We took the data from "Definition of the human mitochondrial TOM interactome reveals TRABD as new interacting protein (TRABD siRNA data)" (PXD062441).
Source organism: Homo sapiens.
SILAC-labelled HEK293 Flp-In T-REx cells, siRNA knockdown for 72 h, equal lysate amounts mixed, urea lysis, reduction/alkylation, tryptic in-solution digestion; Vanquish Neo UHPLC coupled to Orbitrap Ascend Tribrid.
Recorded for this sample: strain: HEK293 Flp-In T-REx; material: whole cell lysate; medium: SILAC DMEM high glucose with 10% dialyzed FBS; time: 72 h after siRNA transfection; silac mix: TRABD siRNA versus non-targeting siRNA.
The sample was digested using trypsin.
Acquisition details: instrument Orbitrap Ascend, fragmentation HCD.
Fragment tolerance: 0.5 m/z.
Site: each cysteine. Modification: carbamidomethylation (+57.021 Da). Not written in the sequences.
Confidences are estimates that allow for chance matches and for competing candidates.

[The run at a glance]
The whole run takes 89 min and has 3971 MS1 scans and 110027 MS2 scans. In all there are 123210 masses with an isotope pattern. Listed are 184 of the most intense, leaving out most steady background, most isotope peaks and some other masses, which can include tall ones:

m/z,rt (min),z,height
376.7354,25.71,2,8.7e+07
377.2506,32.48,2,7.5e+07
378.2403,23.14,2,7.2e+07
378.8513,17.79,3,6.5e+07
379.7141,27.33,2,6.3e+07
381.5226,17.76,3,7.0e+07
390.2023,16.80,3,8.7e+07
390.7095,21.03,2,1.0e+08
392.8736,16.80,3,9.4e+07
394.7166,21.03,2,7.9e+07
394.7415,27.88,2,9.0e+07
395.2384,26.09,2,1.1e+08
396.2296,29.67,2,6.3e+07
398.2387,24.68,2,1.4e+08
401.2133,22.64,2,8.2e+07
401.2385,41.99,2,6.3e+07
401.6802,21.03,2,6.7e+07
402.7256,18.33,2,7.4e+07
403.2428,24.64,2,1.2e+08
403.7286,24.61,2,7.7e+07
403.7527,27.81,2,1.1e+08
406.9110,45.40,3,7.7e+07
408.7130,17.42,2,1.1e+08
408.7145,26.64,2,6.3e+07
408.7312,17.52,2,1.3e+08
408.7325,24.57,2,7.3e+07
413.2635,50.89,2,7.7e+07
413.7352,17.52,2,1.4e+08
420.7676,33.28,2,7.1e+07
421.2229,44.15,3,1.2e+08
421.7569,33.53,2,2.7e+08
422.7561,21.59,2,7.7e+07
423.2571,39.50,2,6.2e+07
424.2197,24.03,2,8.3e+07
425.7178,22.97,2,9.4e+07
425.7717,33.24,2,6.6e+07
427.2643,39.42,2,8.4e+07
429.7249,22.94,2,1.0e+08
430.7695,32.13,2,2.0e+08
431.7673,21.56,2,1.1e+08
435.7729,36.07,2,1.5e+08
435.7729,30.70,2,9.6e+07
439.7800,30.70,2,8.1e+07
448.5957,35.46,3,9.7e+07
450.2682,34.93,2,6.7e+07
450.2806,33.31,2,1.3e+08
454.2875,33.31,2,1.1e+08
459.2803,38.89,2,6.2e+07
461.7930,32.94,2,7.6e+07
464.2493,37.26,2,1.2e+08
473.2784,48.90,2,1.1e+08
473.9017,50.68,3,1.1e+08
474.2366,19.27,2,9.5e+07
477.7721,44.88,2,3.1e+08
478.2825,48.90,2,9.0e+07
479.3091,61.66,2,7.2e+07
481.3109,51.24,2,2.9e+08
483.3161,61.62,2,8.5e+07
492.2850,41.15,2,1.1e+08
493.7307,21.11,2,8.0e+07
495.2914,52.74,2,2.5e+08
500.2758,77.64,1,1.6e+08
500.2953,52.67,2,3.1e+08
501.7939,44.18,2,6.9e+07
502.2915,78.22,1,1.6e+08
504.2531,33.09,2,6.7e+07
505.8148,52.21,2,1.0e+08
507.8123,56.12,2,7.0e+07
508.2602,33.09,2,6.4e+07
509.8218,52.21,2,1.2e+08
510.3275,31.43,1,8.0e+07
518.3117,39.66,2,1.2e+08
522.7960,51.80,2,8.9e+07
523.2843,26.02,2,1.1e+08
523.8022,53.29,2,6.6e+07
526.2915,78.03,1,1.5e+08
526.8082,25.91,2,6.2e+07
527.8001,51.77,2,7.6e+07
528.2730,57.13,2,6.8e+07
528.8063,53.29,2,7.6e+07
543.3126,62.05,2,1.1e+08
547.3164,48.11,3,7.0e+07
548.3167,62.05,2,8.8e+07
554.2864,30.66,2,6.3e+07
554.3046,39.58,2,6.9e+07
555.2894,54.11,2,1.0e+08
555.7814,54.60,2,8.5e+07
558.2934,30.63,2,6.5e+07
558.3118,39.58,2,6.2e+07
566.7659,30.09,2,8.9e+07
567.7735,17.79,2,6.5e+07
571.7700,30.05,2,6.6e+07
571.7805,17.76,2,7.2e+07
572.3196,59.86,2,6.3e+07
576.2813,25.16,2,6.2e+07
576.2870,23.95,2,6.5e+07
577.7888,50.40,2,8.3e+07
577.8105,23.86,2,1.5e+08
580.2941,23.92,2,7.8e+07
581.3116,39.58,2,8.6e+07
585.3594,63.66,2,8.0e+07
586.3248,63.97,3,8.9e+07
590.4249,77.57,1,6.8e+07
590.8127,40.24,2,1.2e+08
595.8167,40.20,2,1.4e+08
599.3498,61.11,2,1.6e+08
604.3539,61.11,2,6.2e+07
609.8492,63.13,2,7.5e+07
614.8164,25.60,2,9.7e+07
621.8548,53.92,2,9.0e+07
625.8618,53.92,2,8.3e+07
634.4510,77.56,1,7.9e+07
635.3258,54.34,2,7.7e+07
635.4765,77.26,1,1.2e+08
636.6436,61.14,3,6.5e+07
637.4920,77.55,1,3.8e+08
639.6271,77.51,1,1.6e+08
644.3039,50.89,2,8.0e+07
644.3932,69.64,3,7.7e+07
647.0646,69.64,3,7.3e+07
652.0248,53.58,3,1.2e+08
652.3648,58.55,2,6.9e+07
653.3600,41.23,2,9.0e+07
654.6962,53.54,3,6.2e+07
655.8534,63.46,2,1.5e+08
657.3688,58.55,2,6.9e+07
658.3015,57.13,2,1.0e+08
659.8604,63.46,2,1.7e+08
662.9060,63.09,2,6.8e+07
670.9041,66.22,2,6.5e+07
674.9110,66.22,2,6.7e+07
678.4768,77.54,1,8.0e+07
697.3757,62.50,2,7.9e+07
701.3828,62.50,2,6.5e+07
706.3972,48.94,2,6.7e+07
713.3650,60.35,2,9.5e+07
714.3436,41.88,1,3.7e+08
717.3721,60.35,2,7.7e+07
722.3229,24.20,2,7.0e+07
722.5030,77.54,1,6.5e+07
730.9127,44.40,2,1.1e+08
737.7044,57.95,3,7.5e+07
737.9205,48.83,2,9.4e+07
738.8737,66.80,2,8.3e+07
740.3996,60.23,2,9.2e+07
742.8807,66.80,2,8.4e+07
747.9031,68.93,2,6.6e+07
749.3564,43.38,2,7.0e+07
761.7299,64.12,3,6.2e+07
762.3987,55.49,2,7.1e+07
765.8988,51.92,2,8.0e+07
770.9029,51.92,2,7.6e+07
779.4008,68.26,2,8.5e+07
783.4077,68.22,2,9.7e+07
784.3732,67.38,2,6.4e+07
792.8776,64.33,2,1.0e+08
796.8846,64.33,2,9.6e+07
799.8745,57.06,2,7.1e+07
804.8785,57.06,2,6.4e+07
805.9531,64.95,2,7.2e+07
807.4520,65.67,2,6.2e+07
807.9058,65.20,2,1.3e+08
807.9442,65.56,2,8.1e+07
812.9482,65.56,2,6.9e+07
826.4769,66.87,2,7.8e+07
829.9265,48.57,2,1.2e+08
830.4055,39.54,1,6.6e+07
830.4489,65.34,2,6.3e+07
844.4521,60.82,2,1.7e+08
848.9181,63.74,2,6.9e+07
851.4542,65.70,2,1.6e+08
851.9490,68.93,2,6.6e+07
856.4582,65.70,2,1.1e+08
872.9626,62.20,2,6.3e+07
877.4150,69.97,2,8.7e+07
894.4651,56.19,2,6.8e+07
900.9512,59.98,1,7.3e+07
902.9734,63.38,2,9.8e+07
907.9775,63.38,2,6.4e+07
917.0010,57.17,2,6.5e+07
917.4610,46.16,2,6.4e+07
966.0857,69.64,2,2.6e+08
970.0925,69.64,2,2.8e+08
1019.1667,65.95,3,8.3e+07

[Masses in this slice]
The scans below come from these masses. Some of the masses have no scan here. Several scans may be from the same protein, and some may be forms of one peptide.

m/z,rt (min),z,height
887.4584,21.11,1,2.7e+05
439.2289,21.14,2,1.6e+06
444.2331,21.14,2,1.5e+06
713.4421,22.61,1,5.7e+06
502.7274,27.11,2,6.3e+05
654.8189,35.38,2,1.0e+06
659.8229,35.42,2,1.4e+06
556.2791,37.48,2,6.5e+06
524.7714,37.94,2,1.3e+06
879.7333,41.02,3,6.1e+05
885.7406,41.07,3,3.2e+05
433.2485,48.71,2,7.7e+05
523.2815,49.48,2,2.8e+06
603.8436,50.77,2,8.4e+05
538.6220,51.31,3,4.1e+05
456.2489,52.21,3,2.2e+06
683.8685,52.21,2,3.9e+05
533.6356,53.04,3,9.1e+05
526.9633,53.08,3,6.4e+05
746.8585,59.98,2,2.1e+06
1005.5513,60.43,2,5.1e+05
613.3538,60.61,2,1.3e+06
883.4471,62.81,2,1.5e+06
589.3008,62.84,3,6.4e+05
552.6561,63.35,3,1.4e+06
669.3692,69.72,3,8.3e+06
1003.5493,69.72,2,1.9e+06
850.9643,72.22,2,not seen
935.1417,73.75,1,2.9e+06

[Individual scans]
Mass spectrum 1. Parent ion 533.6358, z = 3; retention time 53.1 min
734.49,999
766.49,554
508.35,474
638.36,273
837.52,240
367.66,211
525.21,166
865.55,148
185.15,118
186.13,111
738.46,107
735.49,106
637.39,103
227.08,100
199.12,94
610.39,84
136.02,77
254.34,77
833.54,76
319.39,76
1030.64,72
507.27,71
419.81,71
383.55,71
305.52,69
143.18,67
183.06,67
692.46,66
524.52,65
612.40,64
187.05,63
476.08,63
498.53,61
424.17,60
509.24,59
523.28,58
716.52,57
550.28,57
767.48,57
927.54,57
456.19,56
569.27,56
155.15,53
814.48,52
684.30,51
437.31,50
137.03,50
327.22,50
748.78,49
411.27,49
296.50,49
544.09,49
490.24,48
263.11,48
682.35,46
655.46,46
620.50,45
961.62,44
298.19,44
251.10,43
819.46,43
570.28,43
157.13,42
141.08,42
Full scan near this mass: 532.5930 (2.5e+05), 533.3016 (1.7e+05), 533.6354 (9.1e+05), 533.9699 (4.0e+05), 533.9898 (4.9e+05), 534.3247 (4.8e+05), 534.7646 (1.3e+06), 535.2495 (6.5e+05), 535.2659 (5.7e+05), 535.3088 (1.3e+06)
Proposed peptide: R[+10.0083]PCTIQVPEPILR[+10.0083], 0.99
Fragment matches: 185.15 = y1, 263.11 = b4++, 298.19 = y2, 367.66 = y6++, 411.27 = y3, 507.27 = b4-H2O, 508.35 = y4, 509.24 = y4 13C, 525.21 = b4, 610.39 = a5, 637.39 = y5, 638.36 = b5, 734.49 = y6, 735.49 = y6 13C, 738.46 = a6, 766.49 = b6, 767.48 = b6 13C, 833.54 = y7, 837.52 = a7, 865.55 = b7, 961.62 = y8

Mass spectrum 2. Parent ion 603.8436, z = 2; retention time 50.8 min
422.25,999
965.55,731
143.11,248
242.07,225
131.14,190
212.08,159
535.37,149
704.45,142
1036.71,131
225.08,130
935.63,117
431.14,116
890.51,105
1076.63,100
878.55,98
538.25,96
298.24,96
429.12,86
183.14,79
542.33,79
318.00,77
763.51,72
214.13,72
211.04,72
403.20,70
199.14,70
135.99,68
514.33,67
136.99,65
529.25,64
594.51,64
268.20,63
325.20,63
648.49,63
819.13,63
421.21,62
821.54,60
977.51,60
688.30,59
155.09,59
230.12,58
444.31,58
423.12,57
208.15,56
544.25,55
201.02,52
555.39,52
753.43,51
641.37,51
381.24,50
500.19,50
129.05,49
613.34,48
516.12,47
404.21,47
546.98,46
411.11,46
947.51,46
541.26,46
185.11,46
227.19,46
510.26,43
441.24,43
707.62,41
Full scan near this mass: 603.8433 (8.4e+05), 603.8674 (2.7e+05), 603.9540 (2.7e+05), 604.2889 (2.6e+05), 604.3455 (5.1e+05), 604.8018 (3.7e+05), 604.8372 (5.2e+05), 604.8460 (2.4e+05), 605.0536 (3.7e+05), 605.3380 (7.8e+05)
Proposed peptide: LQSDDILPLGK[+8.0142], 0.99
Fragment matches: 155.09 = y1, 212.08 = y2, 214.13 = a2, 225.08 = b2-NH3, 242.07 = b2, 268.20 = y5++, 325.20 = y3, 422.25 = y4, 423.12 = y4 13C, 444.31 = b4, 535.37 = y5, 538.25 = y10-H2O++, 541.26 = b5-H2O, 648.49 = y6, 763.51 = y7, 878.55 = y8, 947.51 = y9-H2O, 965.55 = y9, 977.51 = b9-H2O, 1076.63 = y10-NH3

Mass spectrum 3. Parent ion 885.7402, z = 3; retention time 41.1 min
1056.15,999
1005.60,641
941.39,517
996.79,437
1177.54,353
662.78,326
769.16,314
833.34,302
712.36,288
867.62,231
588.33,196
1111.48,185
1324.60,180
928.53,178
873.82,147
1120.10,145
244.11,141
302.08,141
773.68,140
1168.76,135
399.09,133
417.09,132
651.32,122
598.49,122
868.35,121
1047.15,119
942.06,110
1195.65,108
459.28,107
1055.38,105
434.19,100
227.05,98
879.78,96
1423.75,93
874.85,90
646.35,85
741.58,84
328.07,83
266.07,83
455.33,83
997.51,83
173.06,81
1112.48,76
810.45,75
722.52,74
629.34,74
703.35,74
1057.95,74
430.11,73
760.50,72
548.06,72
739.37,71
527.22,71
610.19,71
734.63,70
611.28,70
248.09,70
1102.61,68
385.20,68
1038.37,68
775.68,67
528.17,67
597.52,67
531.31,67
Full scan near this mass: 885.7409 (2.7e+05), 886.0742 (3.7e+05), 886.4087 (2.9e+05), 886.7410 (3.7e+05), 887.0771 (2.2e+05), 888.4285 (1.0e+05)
Proposed peptide: DGEDQTQDTELVETR[+10.0083]PAGDGTFQK[+8.0142], 0.99
Fragment matches: 173.06 = b2, 266.07 = y2-NH3 or y4++, 302.08 = b3, 399.09 = b4-H2O, 417.09 = b4, 430.11 = y3, 527.22 = b5-H2O, 531.31 = y4, 548.06 = y10++, 588.33 = y5, 598.49 = y11++, 646.35 = b6, 662.78 = y12++, 703.35 = y6, 712.36 = y13++, 769.16 = y14++, 833.34 = y15++, 879.78 = prec-H2O+++, 928.53 = y9, 941.39 = y17++, 1005.60 = y18++, 1047.15 = y19-H2O++, 1056.15 = y19++, 1120.10 = y20++, 1168.76 = y21-H2O++, 1177.54 = y21++, 1195.65 = y11, 1324.60 = y12, 1423.75 = y13

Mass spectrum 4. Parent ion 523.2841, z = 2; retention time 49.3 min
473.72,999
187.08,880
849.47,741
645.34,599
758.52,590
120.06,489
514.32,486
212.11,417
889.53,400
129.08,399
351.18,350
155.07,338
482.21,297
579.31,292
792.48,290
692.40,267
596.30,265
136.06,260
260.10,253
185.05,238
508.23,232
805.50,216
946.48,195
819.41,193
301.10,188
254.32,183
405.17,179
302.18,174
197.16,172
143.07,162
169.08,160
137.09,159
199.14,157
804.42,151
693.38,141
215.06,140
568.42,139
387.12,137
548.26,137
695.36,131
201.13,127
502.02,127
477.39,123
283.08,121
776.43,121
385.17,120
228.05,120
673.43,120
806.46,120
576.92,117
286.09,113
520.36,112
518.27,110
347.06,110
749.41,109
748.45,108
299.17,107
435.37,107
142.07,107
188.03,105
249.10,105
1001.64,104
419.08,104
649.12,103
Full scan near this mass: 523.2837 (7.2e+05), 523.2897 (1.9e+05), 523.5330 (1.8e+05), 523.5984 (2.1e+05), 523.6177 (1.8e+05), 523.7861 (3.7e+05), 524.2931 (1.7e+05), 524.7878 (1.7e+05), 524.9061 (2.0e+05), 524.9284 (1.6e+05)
Proposed peptide: VPGFMYPVK[+8.0142], 0.99
Fragment matches: 120.06 = imm(F), 136.06 = imm(Y), 155.07 = y1, 169.08 = a2, 197.16 = b2, 254.32 = y2 or b3, 351.18 = y3, 473.72 = y8++, 645.34 = y5, 695.36 = b6, 792.48 = y6, 849.47 = y7, 946.48 = y8

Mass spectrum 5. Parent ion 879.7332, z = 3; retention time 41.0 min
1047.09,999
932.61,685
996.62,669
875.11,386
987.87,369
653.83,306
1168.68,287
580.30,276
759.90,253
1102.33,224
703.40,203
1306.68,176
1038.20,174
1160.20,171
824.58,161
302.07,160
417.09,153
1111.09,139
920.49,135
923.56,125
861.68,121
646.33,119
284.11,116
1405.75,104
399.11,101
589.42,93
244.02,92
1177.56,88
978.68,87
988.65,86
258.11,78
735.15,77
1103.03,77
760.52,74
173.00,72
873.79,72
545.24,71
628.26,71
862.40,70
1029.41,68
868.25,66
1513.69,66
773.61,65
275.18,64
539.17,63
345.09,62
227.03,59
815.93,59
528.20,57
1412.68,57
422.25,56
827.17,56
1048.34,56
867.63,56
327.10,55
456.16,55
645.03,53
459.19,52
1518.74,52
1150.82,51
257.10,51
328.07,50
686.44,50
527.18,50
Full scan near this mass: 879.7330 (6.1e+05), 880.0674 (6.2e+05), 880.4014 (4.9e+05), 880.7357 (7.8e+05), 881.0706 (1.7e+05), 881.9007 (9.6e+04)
Compared with scan 3, the neutral mass is about 18.02 Da lighter. The peaks in common include that scan's b2, b3, b4 and b6. Moved by the same mass, divided by the ion's charge: scan 3's y11 to 1177.56, y11++ to 589.42, y12 to 1306.68, y12++ to 653.83, y13 to 1405.75.
Proposed peptide: DGEDQTQDTELVETRPAGDGTFQK, 0.99
Fragment matches: 173.00 = b2, 257.10 = y2-H2O, 258.11 = y2-NH3, 275.18 = y2, 284.11 = b3-H2O, 302.07 = b3, 399.11 = b4-H2O, 417.09 = b4, 422.25 = y3, 527.18 = b5-H2O, 528.20 = b5-NH3, 545.24 = b5, 580.30 = y5, 589.42 = y11++, 628.26 = b6-H2O, 645.03 = y12-H2O++, 646.33 = b6, 653.83 = y12++, 703.40 = y13++, 759.90 = y14++, 824.58 = y15++, 873.79 = prec-H2O+++, 875.11 = y16++, 920.49 = y9, 923.56 = y17-H2O++, 932.61 = y17++, 996.62 = y18++, 1029.41 = b19++, 1038.20 = y19-H2O++, 1047.09 = y19++, 1102.33 = b10-NH3 or y20-H2O++, 1111.09 = y20++, 1168.68 = y21++, 1177.56 = y11, 1306.68 = y12, 1405.75 = y13, 1518.74 = y14

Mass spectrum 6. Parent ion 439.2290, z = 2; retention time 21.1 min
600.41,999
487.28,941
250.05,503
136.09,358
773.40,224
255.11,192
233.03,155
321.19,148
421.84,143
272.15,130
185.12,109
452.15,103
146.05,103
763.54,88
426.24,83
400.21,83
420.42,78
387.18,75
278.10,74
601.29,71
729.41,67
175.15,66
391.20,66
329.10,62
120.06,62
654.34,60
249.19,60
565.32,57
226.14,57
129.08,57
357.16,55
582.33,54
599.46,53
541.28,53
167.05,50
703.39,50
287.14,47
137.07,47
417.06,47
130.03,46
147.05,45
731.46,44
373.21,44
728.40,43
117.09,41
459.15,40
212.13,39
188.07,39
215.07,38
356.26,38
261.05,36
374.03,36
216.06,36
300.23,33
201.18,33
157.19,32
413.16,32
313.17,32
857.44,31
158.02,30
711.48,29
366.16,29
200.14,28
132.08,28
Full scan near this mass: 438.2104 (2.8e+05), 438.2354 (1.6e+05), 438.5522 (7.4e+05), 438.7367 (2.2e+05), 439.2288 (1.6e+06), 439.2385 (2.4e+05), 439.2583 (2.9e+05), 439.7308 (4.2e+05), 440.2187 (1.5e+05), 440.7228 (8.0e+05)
Proposed peptide: NYLSQPR, 0.99
Fragment matches: 136.09 = imm(Y), 157.19 = y1-H2O, 175.15 = y1, 250.05 = a2, 255.11 = y2-NH3, 261.05 = b2-NH3, 272.15 = y2, 278.10 = b2, 373.21 = b3-H2O, 391.20 = b3, 400.21 = y3, 487.28 = y4, 582.33 = y5-H2O, 600.41 = y5, 601.29 = y5 13C, 703.39 = b6, 763.54 = y6

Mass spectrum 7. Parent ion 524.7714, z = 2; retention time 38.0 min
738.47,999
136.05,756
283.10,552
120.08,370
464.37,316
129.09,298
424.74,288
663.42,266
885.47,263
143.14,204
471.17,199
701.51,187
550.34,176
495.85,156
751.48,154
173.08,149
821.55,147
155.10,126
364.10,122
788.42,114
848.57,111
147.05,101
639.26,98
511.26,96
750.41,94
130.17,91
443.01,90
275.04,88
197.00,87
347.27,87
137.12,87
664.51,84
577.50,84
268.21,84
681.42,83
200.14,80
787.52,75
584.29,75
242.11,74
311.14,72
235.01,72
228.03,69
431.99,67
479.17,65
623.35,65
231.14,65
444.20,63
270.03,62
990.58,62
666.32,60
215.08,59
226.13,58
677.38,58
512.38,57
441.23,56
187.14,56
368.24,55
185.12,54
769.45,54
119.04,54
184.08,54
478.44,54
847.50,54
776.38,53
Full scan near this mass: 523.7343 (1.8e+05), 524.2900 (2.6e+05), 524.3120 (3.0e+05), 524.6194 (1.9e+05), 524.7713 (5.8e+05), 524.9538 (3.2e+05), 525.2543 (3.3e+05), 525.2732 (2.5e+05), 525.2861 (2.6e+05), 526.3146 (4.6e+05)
Proposed peptide: YFGGCPVIK[+8.0142], 0.99
Fragment matches: 120.08 = imm(F), 155.10 = y1, 268.21 = y2, 283.10 = a2, 311.14 = b2, 368.24 = b3, 464.37 = y4, 681.42 = y6, 738.47 = y7, 885.47 = y8

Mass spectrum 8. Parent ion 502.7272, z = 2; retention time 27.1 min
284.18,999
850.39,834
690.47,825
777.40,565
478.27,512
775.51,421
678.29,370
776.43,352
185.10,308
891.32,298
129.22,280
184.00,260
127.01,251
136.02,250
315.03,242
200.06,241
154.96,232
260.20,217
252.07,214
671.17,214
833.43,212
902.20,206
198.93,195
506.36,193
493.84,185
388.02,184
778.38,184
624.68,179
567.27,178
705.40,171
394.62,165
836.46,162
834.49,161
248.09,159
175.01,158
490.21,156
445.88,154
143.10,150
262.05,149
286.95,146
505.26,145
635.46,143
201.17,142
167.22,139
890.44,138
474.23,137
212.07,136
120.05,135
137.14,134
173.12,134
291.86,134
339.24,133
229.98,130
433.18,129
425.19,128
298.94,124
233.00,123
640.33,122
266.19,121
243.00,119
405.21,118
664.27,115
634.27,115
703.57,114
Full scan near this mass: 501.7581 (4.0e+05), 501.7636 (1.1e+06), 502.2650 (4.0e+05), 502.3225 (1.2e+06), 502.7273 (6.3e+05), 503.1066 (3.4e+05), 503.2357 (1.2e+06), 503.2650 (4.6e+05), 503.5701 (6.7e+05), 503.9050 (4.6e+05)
Proposed peptide: GPCGSFDVR[+10.0083], 0.98
Fragment matches: 120.05 = imm(F), 127.01 = a2, 154.96 = b2, 185.10 = y1, 266.19 = y2-H2O, 284.18 = y2, 315.03 = b3, 474.23 = y8++, 493.84 = prec-H2O++, 690.47 = y6, 850.39 = y7

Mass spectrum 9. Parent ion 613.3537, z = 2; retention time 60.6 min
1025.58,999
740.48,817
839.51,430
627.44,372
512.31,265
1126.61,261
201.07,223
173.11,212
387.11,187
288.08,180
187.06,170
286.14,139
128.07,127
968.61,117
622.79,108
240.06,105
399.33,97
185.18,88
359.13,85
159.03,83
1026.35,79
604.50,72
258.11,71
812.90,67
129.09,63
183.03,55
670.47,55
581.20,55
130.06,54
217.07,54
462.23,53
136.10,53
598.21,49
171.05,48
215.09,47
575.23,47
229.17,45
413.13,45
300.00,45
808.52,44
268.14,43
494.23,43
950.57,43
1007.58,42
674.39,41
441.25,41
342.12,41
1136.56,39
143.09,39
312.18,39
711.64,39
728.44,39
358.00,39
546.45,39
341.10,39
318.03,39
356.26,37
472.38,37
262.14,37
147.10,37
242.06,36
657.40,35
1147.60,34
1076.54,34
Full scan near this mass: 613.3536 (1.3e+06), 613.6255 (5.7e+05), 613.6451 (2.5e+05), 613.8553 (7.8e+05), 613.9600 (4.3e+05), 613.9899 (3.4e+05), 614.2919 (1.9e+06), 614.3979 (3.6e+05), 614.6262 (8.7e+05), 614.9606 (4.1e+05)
Proposed peptide: VTGEVLDILTR[+10.0083], 0.99
Fragment matches: 173.11 = a2, 183.03 = b2-H2O, 185.18 = y1, 201.07 = b2, 240.06 = b3-H2O, 258.11 = b3, 268.14 = y2-H2O, 286.14 = y2, 359.13 = a4, 387.11 = b4, 399.33 = y3, 494.23 = y4-H2O, 512.31 = y4, 604.50 = prec-H2O++, 627.44 = y5, 740.48 = y6, 839.51 = y7, 950.57 = y8-H2O, 968.61 = y8, 1007.58 = y9-H2O, 1025.58 = y9, 1126.61 = y10

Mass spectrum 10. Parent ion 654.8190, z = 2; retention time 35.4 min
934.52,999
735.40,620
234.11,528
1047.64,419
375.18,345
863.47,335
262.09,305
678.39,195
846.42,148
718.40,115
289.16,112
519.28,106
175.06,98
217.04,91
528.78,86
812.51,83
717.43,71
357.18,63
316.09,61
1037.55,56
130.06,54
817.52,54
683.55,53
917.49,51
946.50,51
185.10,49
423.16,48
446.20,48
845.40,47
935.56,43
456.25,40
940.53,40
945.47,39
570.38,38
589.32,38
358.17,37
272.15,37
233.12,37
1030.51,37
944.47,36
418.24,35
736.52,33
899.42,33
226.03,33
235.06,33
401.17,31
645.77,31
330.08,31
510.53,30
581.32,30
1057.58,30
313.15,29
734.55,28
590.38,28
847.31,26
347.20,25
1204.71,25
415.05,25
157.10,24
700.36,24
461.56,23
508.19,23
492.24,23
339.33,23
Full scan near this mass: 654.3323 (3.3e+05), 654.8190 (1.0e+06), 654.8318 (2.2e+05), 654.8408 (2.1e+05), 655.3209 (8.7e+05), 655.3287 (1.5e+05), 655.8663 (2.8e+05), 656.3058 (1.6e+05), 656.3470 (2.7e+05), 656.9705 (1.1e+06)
Proposed peptide: NFIAQGPYENR, 0.99
Fragment matches: 157.10 = y1-H2O, 175.06 = y1, 234.11 = a2, 262.09 = b2, 272.15 = y2-NH3, 289.16 = y2, 347.20 = a3, 357.18 = b3-H2O, 375.18 = b3, 401.17 = y3-NH3, 418.24 = y3, 446.20 = b4, 581.32 = y4, 678.39 = y5, 717.43 = y6-H2O, 718.40 = y6-NH3, 735.40 = y6, 736.52 = y6 13C, 845.40 = y7-H2O, 846.42 = y7-NH3, 847.31 = y7-NH3 13C, 863.47 = y7, 917.49 = y8-NH3, 934.52 = y8, 935.56 = y8 13C, 1030.51 = y9-NH3, 1047.64 = y9

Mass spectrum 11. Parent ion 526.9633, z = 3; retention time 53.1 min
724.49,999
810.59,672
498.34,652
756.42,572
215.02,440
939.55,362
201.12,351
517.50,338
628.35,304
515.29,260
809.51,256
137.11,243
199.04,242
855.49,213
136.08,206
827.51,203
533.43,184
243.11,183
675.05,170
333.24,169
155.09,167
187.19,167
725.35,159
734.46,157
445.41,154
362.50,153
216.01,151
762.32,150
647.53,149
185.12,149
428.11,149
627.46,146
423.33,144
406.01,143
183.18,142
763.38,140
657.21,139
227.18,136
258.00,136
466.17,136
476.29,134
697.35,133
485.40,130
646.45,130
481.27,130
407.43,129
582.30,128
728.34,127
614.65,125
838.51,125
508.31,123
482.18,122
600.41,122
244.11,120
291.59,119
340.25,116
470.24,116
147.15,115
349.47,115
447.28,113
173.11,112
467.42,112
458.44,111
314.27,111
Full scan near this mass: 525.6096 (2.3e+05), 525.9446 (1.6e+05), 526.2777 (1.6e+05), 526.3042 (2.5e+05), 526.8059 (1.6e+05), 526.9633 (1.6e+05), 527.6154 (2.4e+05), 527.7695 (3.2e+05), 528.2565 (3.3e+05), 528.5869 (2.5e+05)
Proposed peptide: RPCTIQVPEPILR, 0.99
Fragment matches: 201.12 = y3++, 476.29 = y8++, 498.34 = y4, 515.29 = b4, 627.46 = y5, 628.35 = b5, 646.45 = b11++, 724.49 = y6, 725.35 = y6 13C, 756.42 = b6, 855.49 = b7

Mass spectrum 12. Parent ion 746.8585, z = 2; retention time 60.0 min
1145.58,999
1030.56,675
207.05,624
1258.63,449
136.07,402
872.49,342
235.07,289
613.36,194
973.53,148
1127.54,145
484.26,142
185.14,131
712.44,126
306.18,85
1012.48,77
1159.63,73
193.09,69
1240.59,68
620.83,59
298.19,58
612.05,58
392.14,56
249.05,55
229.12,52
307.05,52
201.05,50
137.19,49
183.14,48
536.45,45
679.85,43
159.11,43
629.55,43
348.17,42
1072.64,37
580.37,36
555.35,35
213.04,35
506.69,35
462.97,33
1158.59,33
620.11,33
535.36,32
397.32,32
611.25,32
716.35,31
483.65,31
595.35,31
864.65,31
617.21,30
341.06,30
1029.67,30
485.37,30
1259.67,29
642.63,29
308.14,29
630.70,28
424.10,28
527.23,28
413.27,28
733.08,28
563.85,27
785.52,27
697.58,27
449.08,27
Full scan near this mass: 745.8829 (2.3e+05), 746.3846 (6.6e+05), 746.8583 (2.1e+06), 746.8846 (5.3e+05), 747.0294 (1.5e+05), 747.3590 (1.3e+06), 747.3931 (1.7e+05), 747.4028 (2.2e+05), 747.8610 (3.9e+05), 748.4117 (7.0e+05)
Proposed peptide: AYLDGTCVEWLR[+10.0083], 0.99
Fragment matches: 136.07 = imm(Y), 159.11 = imm(W), 185.14 = y1, 207.05 = a2, 235.07 = b2, 298.19 = y2, 348.17 = b3, 484.26 = y3, 485.37 = y3 13C, 595.35 = y4-H2O, 613.36 = y4, 712.44 = y5, 872.49 = y6, 973.53 = y7, 1012.48 = y8-H2O, 1030.56 = y8, 1127.54 = y9-H2O, 1145.58 = y9, 1240.59 = y10-H2O, 1258.63 = y10, 1259.67 = y10 13C

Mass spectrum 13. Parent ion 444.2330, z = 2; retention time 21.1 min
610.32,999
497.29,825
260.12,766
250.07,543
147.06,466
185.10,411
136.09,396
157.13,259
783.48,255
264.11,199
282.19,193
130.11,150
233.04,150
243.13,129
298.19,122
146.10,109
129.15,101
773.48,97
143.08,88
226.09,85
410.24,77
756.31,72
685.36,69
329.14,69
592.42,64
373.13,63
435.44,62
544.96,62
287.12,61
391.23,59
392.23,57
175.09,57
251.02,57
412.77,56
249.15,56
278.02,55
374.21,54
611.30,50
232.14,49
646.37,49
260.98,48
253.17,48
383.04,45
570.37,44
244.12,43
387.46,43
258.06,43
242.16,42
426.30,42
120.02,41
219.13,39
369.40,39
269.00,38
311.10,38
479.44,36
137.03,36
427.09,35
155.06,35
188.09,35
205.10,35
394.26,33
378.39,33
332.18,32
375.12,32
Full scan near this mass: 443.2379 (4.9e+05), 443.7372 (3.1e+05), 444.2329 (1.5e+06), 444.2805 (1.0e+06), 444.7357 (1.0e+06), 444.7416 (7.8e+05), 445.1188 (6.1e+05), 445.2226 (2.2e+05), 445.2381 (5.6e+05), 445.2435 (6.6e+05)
Against scan 6, the neutral mass is about 10.01 Da heavier. Recurring here: scan 6's b3. Shifted by that mass: that scan's y1 to 185.10, y2 to 282.19, y3 to 410.24, y4 to 497.29, y5 to 610.32.
Proposed peptide: NYLSQPR[+10.0083], 0.99
Fragment matches: 136.09 = imm(Y), 185.10 = y1, 250.07 = a2, 260.12 = b2-H2O, 264.11 = y2-H2O, 282.19 = y2, 373.13 = b3-H2O, 391.23 = b3, 410.24 = y3, 497.29 = y4, 592.42 = y5-H2O, 610.32 = y5, 611.30 = y5 13C, 685.36 = b6-H2O, 773.48 = y6

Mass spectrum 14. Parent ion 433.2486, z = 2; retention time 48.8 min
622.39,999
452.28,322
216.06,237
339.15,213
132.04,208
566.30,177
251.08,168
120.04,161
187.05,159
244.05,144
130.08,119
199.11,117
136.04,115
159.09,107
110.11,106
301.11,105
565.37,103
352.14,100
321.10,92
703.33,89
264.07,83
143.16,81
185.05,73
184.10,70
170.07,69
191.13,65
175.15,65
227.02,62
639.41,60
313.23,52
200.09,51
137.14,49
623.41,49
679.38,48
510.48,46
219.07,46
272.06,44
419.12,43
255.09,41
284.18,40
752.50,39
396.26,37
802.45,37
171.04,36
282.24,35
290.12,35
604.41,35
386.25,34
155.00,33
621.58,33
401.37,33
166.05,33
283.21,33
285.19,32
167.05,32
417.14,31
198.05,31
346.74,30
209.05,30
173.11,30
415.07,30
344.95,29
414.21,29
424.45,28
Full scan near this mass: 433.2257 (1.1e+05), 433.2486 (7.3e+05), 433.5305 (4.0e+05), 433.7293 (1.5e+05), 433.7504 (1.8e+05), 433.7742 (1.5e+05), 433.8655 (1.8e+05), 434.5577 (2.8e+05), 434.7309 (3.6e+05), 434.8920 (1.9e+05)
Proposed peptide: GWGLLGPR[+10.0083], 0.99
Fragment matches: 159.09 = imm(W), 185.05 = y1, 216.06 = a2, 244.05 = b2, 264.07 = y2-H2O, 282.24 = y2, 301.11 = b3, 321.10 = y3-H2O, 339.15 = y3, 386.25 = a4, 396.26 = b4-H2O, 414.21 = b4, 452.28 = y4, 565.37 = y5, 566.30 = b6-H2O, 604.41 = y6-H2O, 622.39 = y6, 623.41 = y6 13C

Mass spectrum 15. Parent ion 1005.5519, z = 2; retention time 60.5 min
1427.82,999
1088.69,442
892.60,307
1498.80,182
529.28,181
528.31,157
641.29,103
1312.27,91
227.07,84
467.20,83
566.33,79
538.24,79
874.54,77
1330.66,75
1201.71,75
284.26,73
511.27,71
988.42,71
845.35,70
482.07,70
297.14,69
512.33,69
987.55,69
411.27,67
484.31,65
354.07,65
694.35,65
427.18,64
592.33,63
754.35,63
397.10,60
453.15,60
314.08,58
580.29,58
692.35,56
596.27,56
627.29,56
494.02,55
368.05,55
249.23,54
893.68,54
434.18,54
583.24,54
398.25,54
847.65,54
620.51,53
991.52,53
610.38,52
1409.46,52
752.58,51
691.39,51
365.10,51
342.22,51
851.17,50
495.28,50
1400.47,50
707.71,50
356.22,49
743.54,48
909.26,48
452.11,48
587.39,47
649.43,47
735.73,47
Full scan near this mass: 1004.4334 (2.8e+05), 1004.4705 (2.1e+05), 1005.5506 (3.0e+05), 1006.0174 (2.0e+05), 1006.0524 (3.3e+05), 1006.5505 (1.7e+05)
Proposed peptide: GIVNGAAPELPVPTGGPAVGAR[+10.0083], 0.90
Fragment matches: 356.22 = a4, 484.31 = a6, 495.28 = b6-NH3, 566.33 = b7-NH3, 580.29 = y6, 583.24 = b7, 620.51 = y7-NH3, 694.35 = y8, 874.54 = y10-H2O, 892.60 = y10, 893.68 = y10 13C, 1088.69 = y12, 1201.71 = y13, 1330.66 = y14, 1427.82 = y15, 1498.80 = y16

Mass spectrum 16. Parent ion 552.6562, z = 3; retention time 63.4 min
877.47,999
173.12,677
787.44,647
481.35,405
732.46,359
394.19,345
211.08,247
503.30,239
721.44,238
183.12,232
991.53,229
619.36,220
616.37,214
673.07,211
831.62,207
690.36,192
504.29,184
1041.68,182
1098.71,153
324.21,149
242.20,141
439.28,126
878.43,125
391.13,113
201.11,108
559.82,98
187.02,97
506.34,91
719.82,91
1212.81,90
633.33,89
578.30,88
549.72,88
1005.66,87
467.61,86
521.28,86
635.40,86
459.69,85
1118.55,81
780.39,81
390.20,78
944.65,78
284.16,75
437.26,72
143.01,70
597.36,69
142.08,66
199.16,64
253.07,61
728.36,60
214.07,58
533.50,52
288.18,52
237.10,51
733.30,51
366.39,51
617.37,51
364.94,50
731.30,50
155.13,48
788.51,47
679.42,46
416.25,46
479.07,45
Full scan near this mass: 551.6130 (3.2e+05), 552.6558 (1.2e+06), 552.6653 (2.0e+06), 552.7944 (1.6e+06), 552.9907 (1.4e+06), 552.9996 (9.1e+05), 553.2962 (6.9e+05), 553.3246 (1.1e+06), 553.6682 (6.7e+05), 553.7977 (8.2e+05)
Proposed peptide: TVSGVNGPLVILDHVK[+8.0142], 0.99
Fragment matches: 155.13 = y1, 173.12 = a2, 183.12 = b2-H2O, 201.11 = b2, 237.10 = y2-NH3, 288.18 = b3, 391.13 = y3, 506.34 = y4, 521.28 = y9++, 549.72 = y10++, 597.36 = b7-H2O, 619.36 = y5, 633.33 = b13++, 728.36 = y14++, 732.46 = y6, 733.30 = y6 13C, 831.62 = y7, 944.65 = y8, 1041.68 = y9, 1098.71 = y10, 1212.81 = y11

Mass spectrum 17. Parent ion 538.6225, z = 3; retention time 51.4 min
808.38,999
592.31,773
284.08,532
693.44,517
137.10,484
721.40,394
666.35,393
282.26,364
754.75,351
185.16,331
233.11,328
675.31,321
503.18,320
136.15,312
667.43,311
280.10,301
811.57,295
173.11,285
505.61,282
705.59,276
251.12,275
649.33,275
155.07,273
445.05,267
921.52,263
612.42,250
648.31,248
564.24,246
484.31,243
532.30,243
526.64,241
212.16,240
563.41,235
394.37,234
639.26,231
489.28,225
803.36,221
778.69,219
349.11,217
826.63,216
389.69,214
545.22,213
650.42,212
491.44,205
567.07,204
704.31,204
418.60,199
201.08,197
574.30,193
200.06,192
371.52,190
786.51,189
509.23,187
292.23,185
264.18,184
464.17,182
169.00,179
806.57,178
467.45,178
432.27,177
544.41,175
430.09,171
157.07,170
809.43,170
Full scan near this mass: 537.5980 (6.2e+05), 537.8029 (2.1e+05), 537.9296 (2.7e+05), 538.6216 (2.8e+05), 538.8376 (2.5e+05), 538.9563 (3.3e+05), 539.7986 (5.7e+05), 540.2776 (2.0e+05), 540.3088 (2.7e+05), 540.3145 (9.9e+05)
Proposed peptide: R[+10.0083]IPQSTLSEFYPR[+10.0083], 0.99
Fragment matches: 136.15 = imm(Y), 185.16 = y1, 264.18 = y2-H2O, 280.10 = b2, 282.26 = y2, 574.30 = y4-H2O or b5-H2O, 592.31 = y4, 693.44 = b6, 721.40 = y5, 806.57 = b7, 808.38 = y6, 809.43 = y6 13C, 921.52 = y7

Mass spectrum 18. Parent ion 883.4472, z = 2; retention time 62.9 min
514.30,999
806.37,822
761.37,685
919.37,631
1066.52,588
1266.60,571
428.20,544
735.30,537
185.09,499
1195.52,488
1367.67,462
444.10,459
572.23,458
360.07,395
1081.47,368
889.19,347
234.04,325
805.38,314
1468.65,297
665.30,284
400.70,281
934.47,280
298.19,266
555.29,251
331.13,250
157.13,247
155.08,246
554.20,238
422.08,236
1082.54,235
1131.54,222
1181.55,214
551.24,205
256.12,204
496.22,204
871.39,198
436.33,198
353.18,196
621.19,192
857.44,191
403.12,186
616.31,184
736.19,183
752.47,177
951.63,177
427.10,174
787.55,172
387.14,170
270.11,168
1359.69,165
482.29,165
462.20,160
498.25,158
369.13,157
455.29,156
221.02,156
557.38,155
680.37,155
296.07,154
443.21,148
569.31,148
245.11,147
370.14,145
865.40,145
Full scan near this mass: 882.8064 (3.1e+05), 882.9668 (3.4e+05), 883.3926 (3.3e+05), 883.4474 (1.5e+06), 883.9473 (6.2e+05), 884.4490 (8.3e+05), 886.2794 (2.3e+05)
Proposed peptide: LALTTAEFLAYQCEK[+8.0142], 0.99
Fragment matches: 155.08 = y1, 157.13 = a2, 185.09 = b2, 270.11 = a3, 298.19 = b3, 427.10 = y3-NH3, 444.10 = y3, 482.29 = b5-H2O, 554.20 = y4-H2O, 555.29 = y4-NH3, 572.23 = y4, 735.30 = y5, 736.19 = y5 13C, 806.37 = y6, 919.37 = y7, 1066.52 = y8, 1195.52 = y9, 1266.60 = y10, 1367.67 = y11, 1468.65 = y12

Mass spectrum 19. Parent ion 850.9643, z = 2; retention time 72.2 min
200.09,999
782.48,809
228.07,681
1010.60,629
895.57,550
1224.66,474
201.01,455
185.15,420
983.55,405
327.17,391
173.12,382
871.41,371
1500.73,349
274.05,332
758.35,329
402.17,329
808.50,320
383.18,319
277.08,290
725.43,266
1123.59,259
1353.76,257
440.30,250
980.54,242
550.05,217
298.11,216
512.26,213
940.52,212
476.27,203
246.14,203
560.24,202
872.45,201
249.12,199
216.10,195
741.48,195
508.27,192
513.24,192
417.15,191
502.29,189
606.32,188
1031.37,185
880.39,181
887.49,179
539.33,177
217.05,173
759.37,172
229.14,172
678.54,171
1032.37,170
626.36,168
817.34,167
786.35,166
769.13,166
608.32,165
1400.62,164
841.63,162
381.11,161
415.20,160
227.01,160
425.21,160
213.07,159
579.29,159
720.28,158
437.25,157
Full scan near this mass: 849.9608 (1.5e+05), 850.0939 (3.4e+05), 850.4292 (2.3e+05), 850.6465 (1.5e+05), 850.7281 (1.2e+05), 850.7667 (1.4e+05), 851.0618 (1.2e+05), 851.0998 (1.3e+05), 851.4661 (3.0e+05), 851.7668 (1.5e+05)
Proposed peptide: TVFETLDIGWQLLR[+10.0083], 0.99
Fragment matches: 173.12 = a2, 185.15 = y1, 298.11 = y2, 539.33 = y4, 560.24 = b5-H2O, 725.43 = y5, 782.48 = y6, 895.57 = y7, 1010.60 = y8, 1123.59 = y9, 1224.66 = y10, 1353.76 = y11, 1500.73 = y12

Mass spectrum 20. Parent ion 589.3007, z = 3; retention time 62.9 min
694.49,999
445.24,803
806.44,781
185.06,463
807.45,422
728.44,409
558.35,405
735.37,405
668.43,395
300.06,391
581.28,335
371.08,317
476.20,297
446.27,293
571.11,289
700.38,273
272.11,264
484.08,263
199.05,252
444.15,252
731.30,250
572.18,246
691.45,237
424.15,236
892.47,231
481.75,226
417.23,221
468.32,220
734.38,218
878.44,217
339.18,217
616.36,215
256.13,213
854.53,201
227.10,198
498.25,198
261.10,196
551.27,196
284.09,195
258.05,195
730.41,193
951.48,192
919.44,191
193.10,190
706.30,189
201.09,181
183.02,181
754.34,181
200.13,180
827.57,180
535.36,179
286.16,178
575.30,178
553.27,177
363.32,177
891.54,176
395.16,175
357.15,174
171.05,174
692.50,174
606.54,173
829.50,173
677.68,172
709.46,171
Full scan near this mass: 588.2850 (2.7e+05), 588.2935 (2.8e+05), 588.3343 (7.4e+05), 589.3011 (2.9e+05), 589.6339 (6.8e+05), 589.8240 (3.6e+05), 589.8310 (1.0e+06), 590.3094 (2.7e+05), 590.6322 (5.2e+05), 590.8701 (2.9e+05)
Same neutral mass as scan 18, at another charge and at about the same time. The peaks in common include scan 18's b2, y3, y4, y5 and y7.
Proposed peptide: LALTTAEFLAYQCEK[+8.0142], 0.99
Fragment matches: 185.06 = b2, 284.09 = y2, 424.15 = b8++, 444.15 = y3, 553.27 = b6-H2O, 572.18 = y4, 700.38 = b7, 735.37 = y5, 806.44 = b14++ or y6, 919.44 = y7

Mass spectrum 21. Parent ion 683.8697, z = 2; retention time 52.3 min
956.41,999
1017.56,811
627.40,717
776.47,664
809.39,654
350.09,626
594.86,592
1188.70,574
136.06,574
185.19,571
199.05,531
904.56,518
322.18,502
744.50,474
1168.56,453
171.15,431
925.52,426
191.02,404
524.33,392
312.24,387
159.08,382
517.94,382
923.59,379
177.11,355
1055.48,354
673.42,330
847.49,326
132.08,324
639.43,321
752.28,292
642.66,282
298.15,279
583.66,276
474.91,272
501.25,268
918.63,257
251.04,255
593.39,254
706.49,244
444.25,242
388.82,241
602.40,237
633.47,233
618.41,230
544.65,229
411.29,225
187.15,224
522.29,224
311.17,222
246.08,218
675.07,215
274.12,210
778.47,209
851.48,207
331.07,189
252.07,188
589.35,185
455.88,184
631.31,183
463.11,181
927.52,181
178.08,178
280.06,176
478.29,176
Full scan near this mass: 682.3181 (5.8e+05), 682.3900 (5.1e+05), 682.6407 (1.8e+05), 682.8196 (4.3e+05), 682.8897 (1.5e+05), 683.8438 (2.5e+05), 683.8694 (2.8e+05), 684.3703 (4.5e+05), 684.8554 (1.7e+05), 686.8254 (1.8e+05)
Proposed peptide: LSDQFHDILIR[+10.0083], 0.98
Fragment matches: 185.19 = y1, 298.15 = b3-H2O or y2, 388.82 = y6++, 411.29 = y3, 444.25 = b4, 524.33 = y4, 627.40 = y10++, 639.43 = y5, 675.07 = prec-H2O++, 776.47 = y6, 923.59 = y7, 956.41 = b8

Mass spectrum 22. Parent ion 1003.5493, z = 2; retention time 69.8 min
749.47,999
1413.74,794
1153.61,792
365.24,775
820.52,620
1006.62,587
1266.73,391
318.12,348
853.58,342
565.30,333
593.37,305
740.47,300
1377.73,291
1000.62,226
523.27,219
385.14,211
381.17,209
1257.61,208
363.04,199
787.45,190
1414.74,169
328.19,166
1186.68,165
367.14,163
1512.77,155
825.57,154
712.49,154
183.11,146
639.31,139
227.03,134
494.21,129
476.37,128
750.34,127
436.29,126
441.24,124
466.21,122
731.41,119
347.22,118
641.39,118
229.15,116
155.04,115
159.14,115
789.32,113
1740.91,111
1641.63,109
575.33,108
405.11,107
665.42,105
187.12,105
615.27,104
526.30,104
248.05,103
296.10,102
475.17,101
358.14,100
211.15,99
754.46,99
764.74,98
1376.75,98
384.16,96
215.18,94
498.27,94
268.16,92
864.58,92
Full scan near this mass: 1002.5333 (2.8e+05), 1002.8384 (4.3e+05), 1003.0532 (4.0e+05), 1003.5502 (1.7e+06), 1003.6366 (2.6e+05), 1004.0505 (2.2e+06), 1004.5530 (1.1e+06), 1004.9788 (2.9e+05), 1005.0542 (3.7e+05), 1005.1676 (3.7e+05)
Proposed peptide: K[+8.0142]EDLVFIFWAPESAPLK[+8.0142], 0.99
Fragment matches: 155.04 = y1, 159.14 = imm(W), 268.16 = y2, 347.22 = y3-H2O, 365.24 = y3, 381.17 = b3, 436.29 = y4, 466.21 = a4, 476.37 = b4-H2O, 494.21 = b4, 523.27 = y5, 565.30 = a5, 575.33 = b5-H2O, 593.37 = b5, 712.49 = a6, 731.41 = y7-H2O, 740.47 = b6, 749.47 = y7, 750.34 = y7 13C, 820.52 = y8, 825.57 = a7, 853.58 = b7, 1000.62 = b8, 1006.62 = y9, 1153.61 = y10, 1186.68 = b9, 1257.61 = b10, 1266.73 = y11, 1413.74 = y12, 1414.74 = y12 13C, 1512.77 = y13, 1740.91 = y15

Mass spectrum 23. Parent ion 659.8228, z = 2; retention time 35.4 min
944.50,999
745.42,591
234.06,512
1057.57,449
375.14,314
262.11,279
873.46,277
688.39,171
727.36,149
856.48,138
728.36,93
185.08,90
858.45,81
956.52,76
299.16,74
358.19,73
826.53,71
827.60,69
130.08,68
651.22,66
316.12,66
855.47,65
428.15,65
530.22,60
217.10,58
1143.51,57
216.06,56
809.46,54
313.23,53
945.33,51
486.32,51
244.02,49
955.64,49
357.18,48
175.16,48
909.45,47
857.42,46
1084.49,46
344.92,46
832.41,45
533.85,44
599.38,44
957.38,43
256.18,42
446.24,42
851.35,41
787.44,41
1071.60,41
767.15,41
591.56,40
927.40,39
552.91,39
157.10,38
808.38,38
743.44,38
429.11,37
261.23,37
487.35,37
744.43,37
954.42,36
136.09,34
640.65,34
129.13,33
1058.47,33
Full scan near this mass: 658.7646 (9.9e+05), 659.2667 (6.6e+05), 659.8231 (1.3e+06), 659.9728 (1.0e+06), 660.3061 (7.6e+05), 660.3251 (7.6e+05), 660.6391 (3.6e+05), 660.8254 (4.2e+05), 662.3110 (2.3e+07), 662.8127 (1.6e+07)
Relative to scan 10, the neutral mass is about 10.01 Da heavier. Shared peaks include scan 10's b2, b3 and b4. Moved by the same mass: scan 10's y1 to 185.08, y2 to 299.16, y5 to 688.39, y6 to 745.42, y8 to 944.50.
Proposed peptide: NFIAQGPYENR[+10.0083], 0.99
Fragment matches: 136.09 = imm(Y), 185.08 = y1, 234.06 = a2, 244.02 = b2-H2O, 262.11 = b2, 299.16 = y2, 357.18 = b3-H2O, 358.19 = b3-NH3, 375.14 = b3, 446.24 = b4, 688.39 = y5, 727.36 = y6-H2O, 745.42 = y6, 855.47 = y7-H2O, 856.48 = y7-NH3, 857.42 = y7-NH3 13C, 873.46 = y7 or b8-H2O, 927.40 = y8-NH3, 944.50 = y8, 945.33 = y8 13C, 1057.57 = y9, 1058.47 = y9 13C

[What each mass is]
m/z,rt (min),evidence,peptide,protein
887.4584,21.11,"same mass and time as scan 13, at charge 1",NYLSQPR[+10.0083],ATP6V1B2
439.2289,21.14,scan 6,NYLSQPR,ATP6V1B2
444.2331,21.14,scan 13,NYLSQPR[+10.0083],ATP6V1B2
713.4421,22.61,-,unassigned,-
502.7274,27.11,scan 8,GPCGSFDVR[+10.0083],DHX30
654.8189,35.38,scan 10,NFIAQGPYENR,ATP6V1B2
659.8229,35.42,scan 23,NFIAQGPYENR[+10.0083],ATP6V1B2
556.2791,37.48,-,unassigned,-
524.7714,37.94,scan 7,YFGGCPVIK[+8.0142],DHX30
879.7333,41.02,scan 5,DGEDQTQDTELVETRPAGDGTFQK,HLA-A (or a close relative)
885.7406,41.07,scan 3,DGEDQTQDTELVETR[+10.0083]PAGDGTFQK[+8.0142],HLA-A (or a close relative)
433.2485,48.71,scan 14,GWGLLGPR[+10.0083],DHX30
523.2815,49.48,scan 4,VPGFMYPVK[+8.0142],DHX30
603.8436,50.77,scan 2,LQSDDILPLGK[+8.0142],DHX30
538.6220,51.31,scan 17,R[+10.0083]IPQSTLSEFYPR[+10.0083],ATP6V1B2
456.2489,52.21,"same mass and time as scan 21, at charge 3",LSDQFHDILIR[+10.0083],PDCD6
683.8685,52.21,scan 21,LSDQFHDILIR[+10.0083],PDCD6
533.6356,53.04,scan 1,R[+10.0083]PCTIQVPEPILR[+10.0083],DHX30
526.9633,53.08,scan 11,RPCTIQVPEPILR,DHX30
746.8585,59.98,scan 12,AYLDGTCVEWLR[+10.0083],HLA-A
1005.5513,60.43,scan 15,GIVNGAAPELPVPTGGPAVGAR[+10.0083],ATP6V1B2
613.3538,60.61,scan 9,VTGEVLDILTR[+10.0083],FLOT1
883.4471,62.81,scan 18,LALTTAEFLAYQCEK[+8.0142],ATP6V1B2 (or a close relative)
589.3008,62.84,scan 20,LALTTAEFLAYQCEK[+8.0142],ATP6V1B2 (or a close relative)
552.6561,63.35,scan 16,TVSGVNGPLVILDHVK[+8.0142],ATP6V1B2
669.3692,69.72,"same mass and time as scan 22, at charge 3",K[+8.0142]EDLVFIFWAPESAPLK[+8.0142],CFL1 (or a close relative)
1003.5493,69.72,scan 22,K[+8.0142]EDLVFIFWAPESAPLK[+8.0142],CFL1 (or a close relative)
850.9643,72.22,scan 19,TVFETLDIGWQLLR[+10.0083],ATP6V1B2
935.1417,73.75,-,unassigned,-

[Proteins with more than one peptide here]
- Scans 1, 2, 4, 7, 8, 11 and 14: 6 peptides of ATP-dependent RNA helicase DHX30 (DHX30, Q7L2E3). These scans cover residues 123-130, 344-356, 378-388, 602-619 and 1181-1189 of its 1194 residues.
- Scans 3, 5 and 12: 2 peptides of HLA class I histocompatibility antigen, A alpha chain (HLA-A, P04439). These scans cover residues 182-193 and 244-267 of its 365 residues. 1 of the peptides could also come from a close relative.
- Scans 6, 10, 13, 15, 16, 17, 18, 19, 20 and 23: 7 peptides of V-type proton ATPase subunit B, brain isoform (ATP6V1B2, P21281). These scans cover residues 8-29, 38-44, 49-64, 277-291, 461-485 and 494-506 of its 511 residues. 1 of the peptides could also come from a close relative.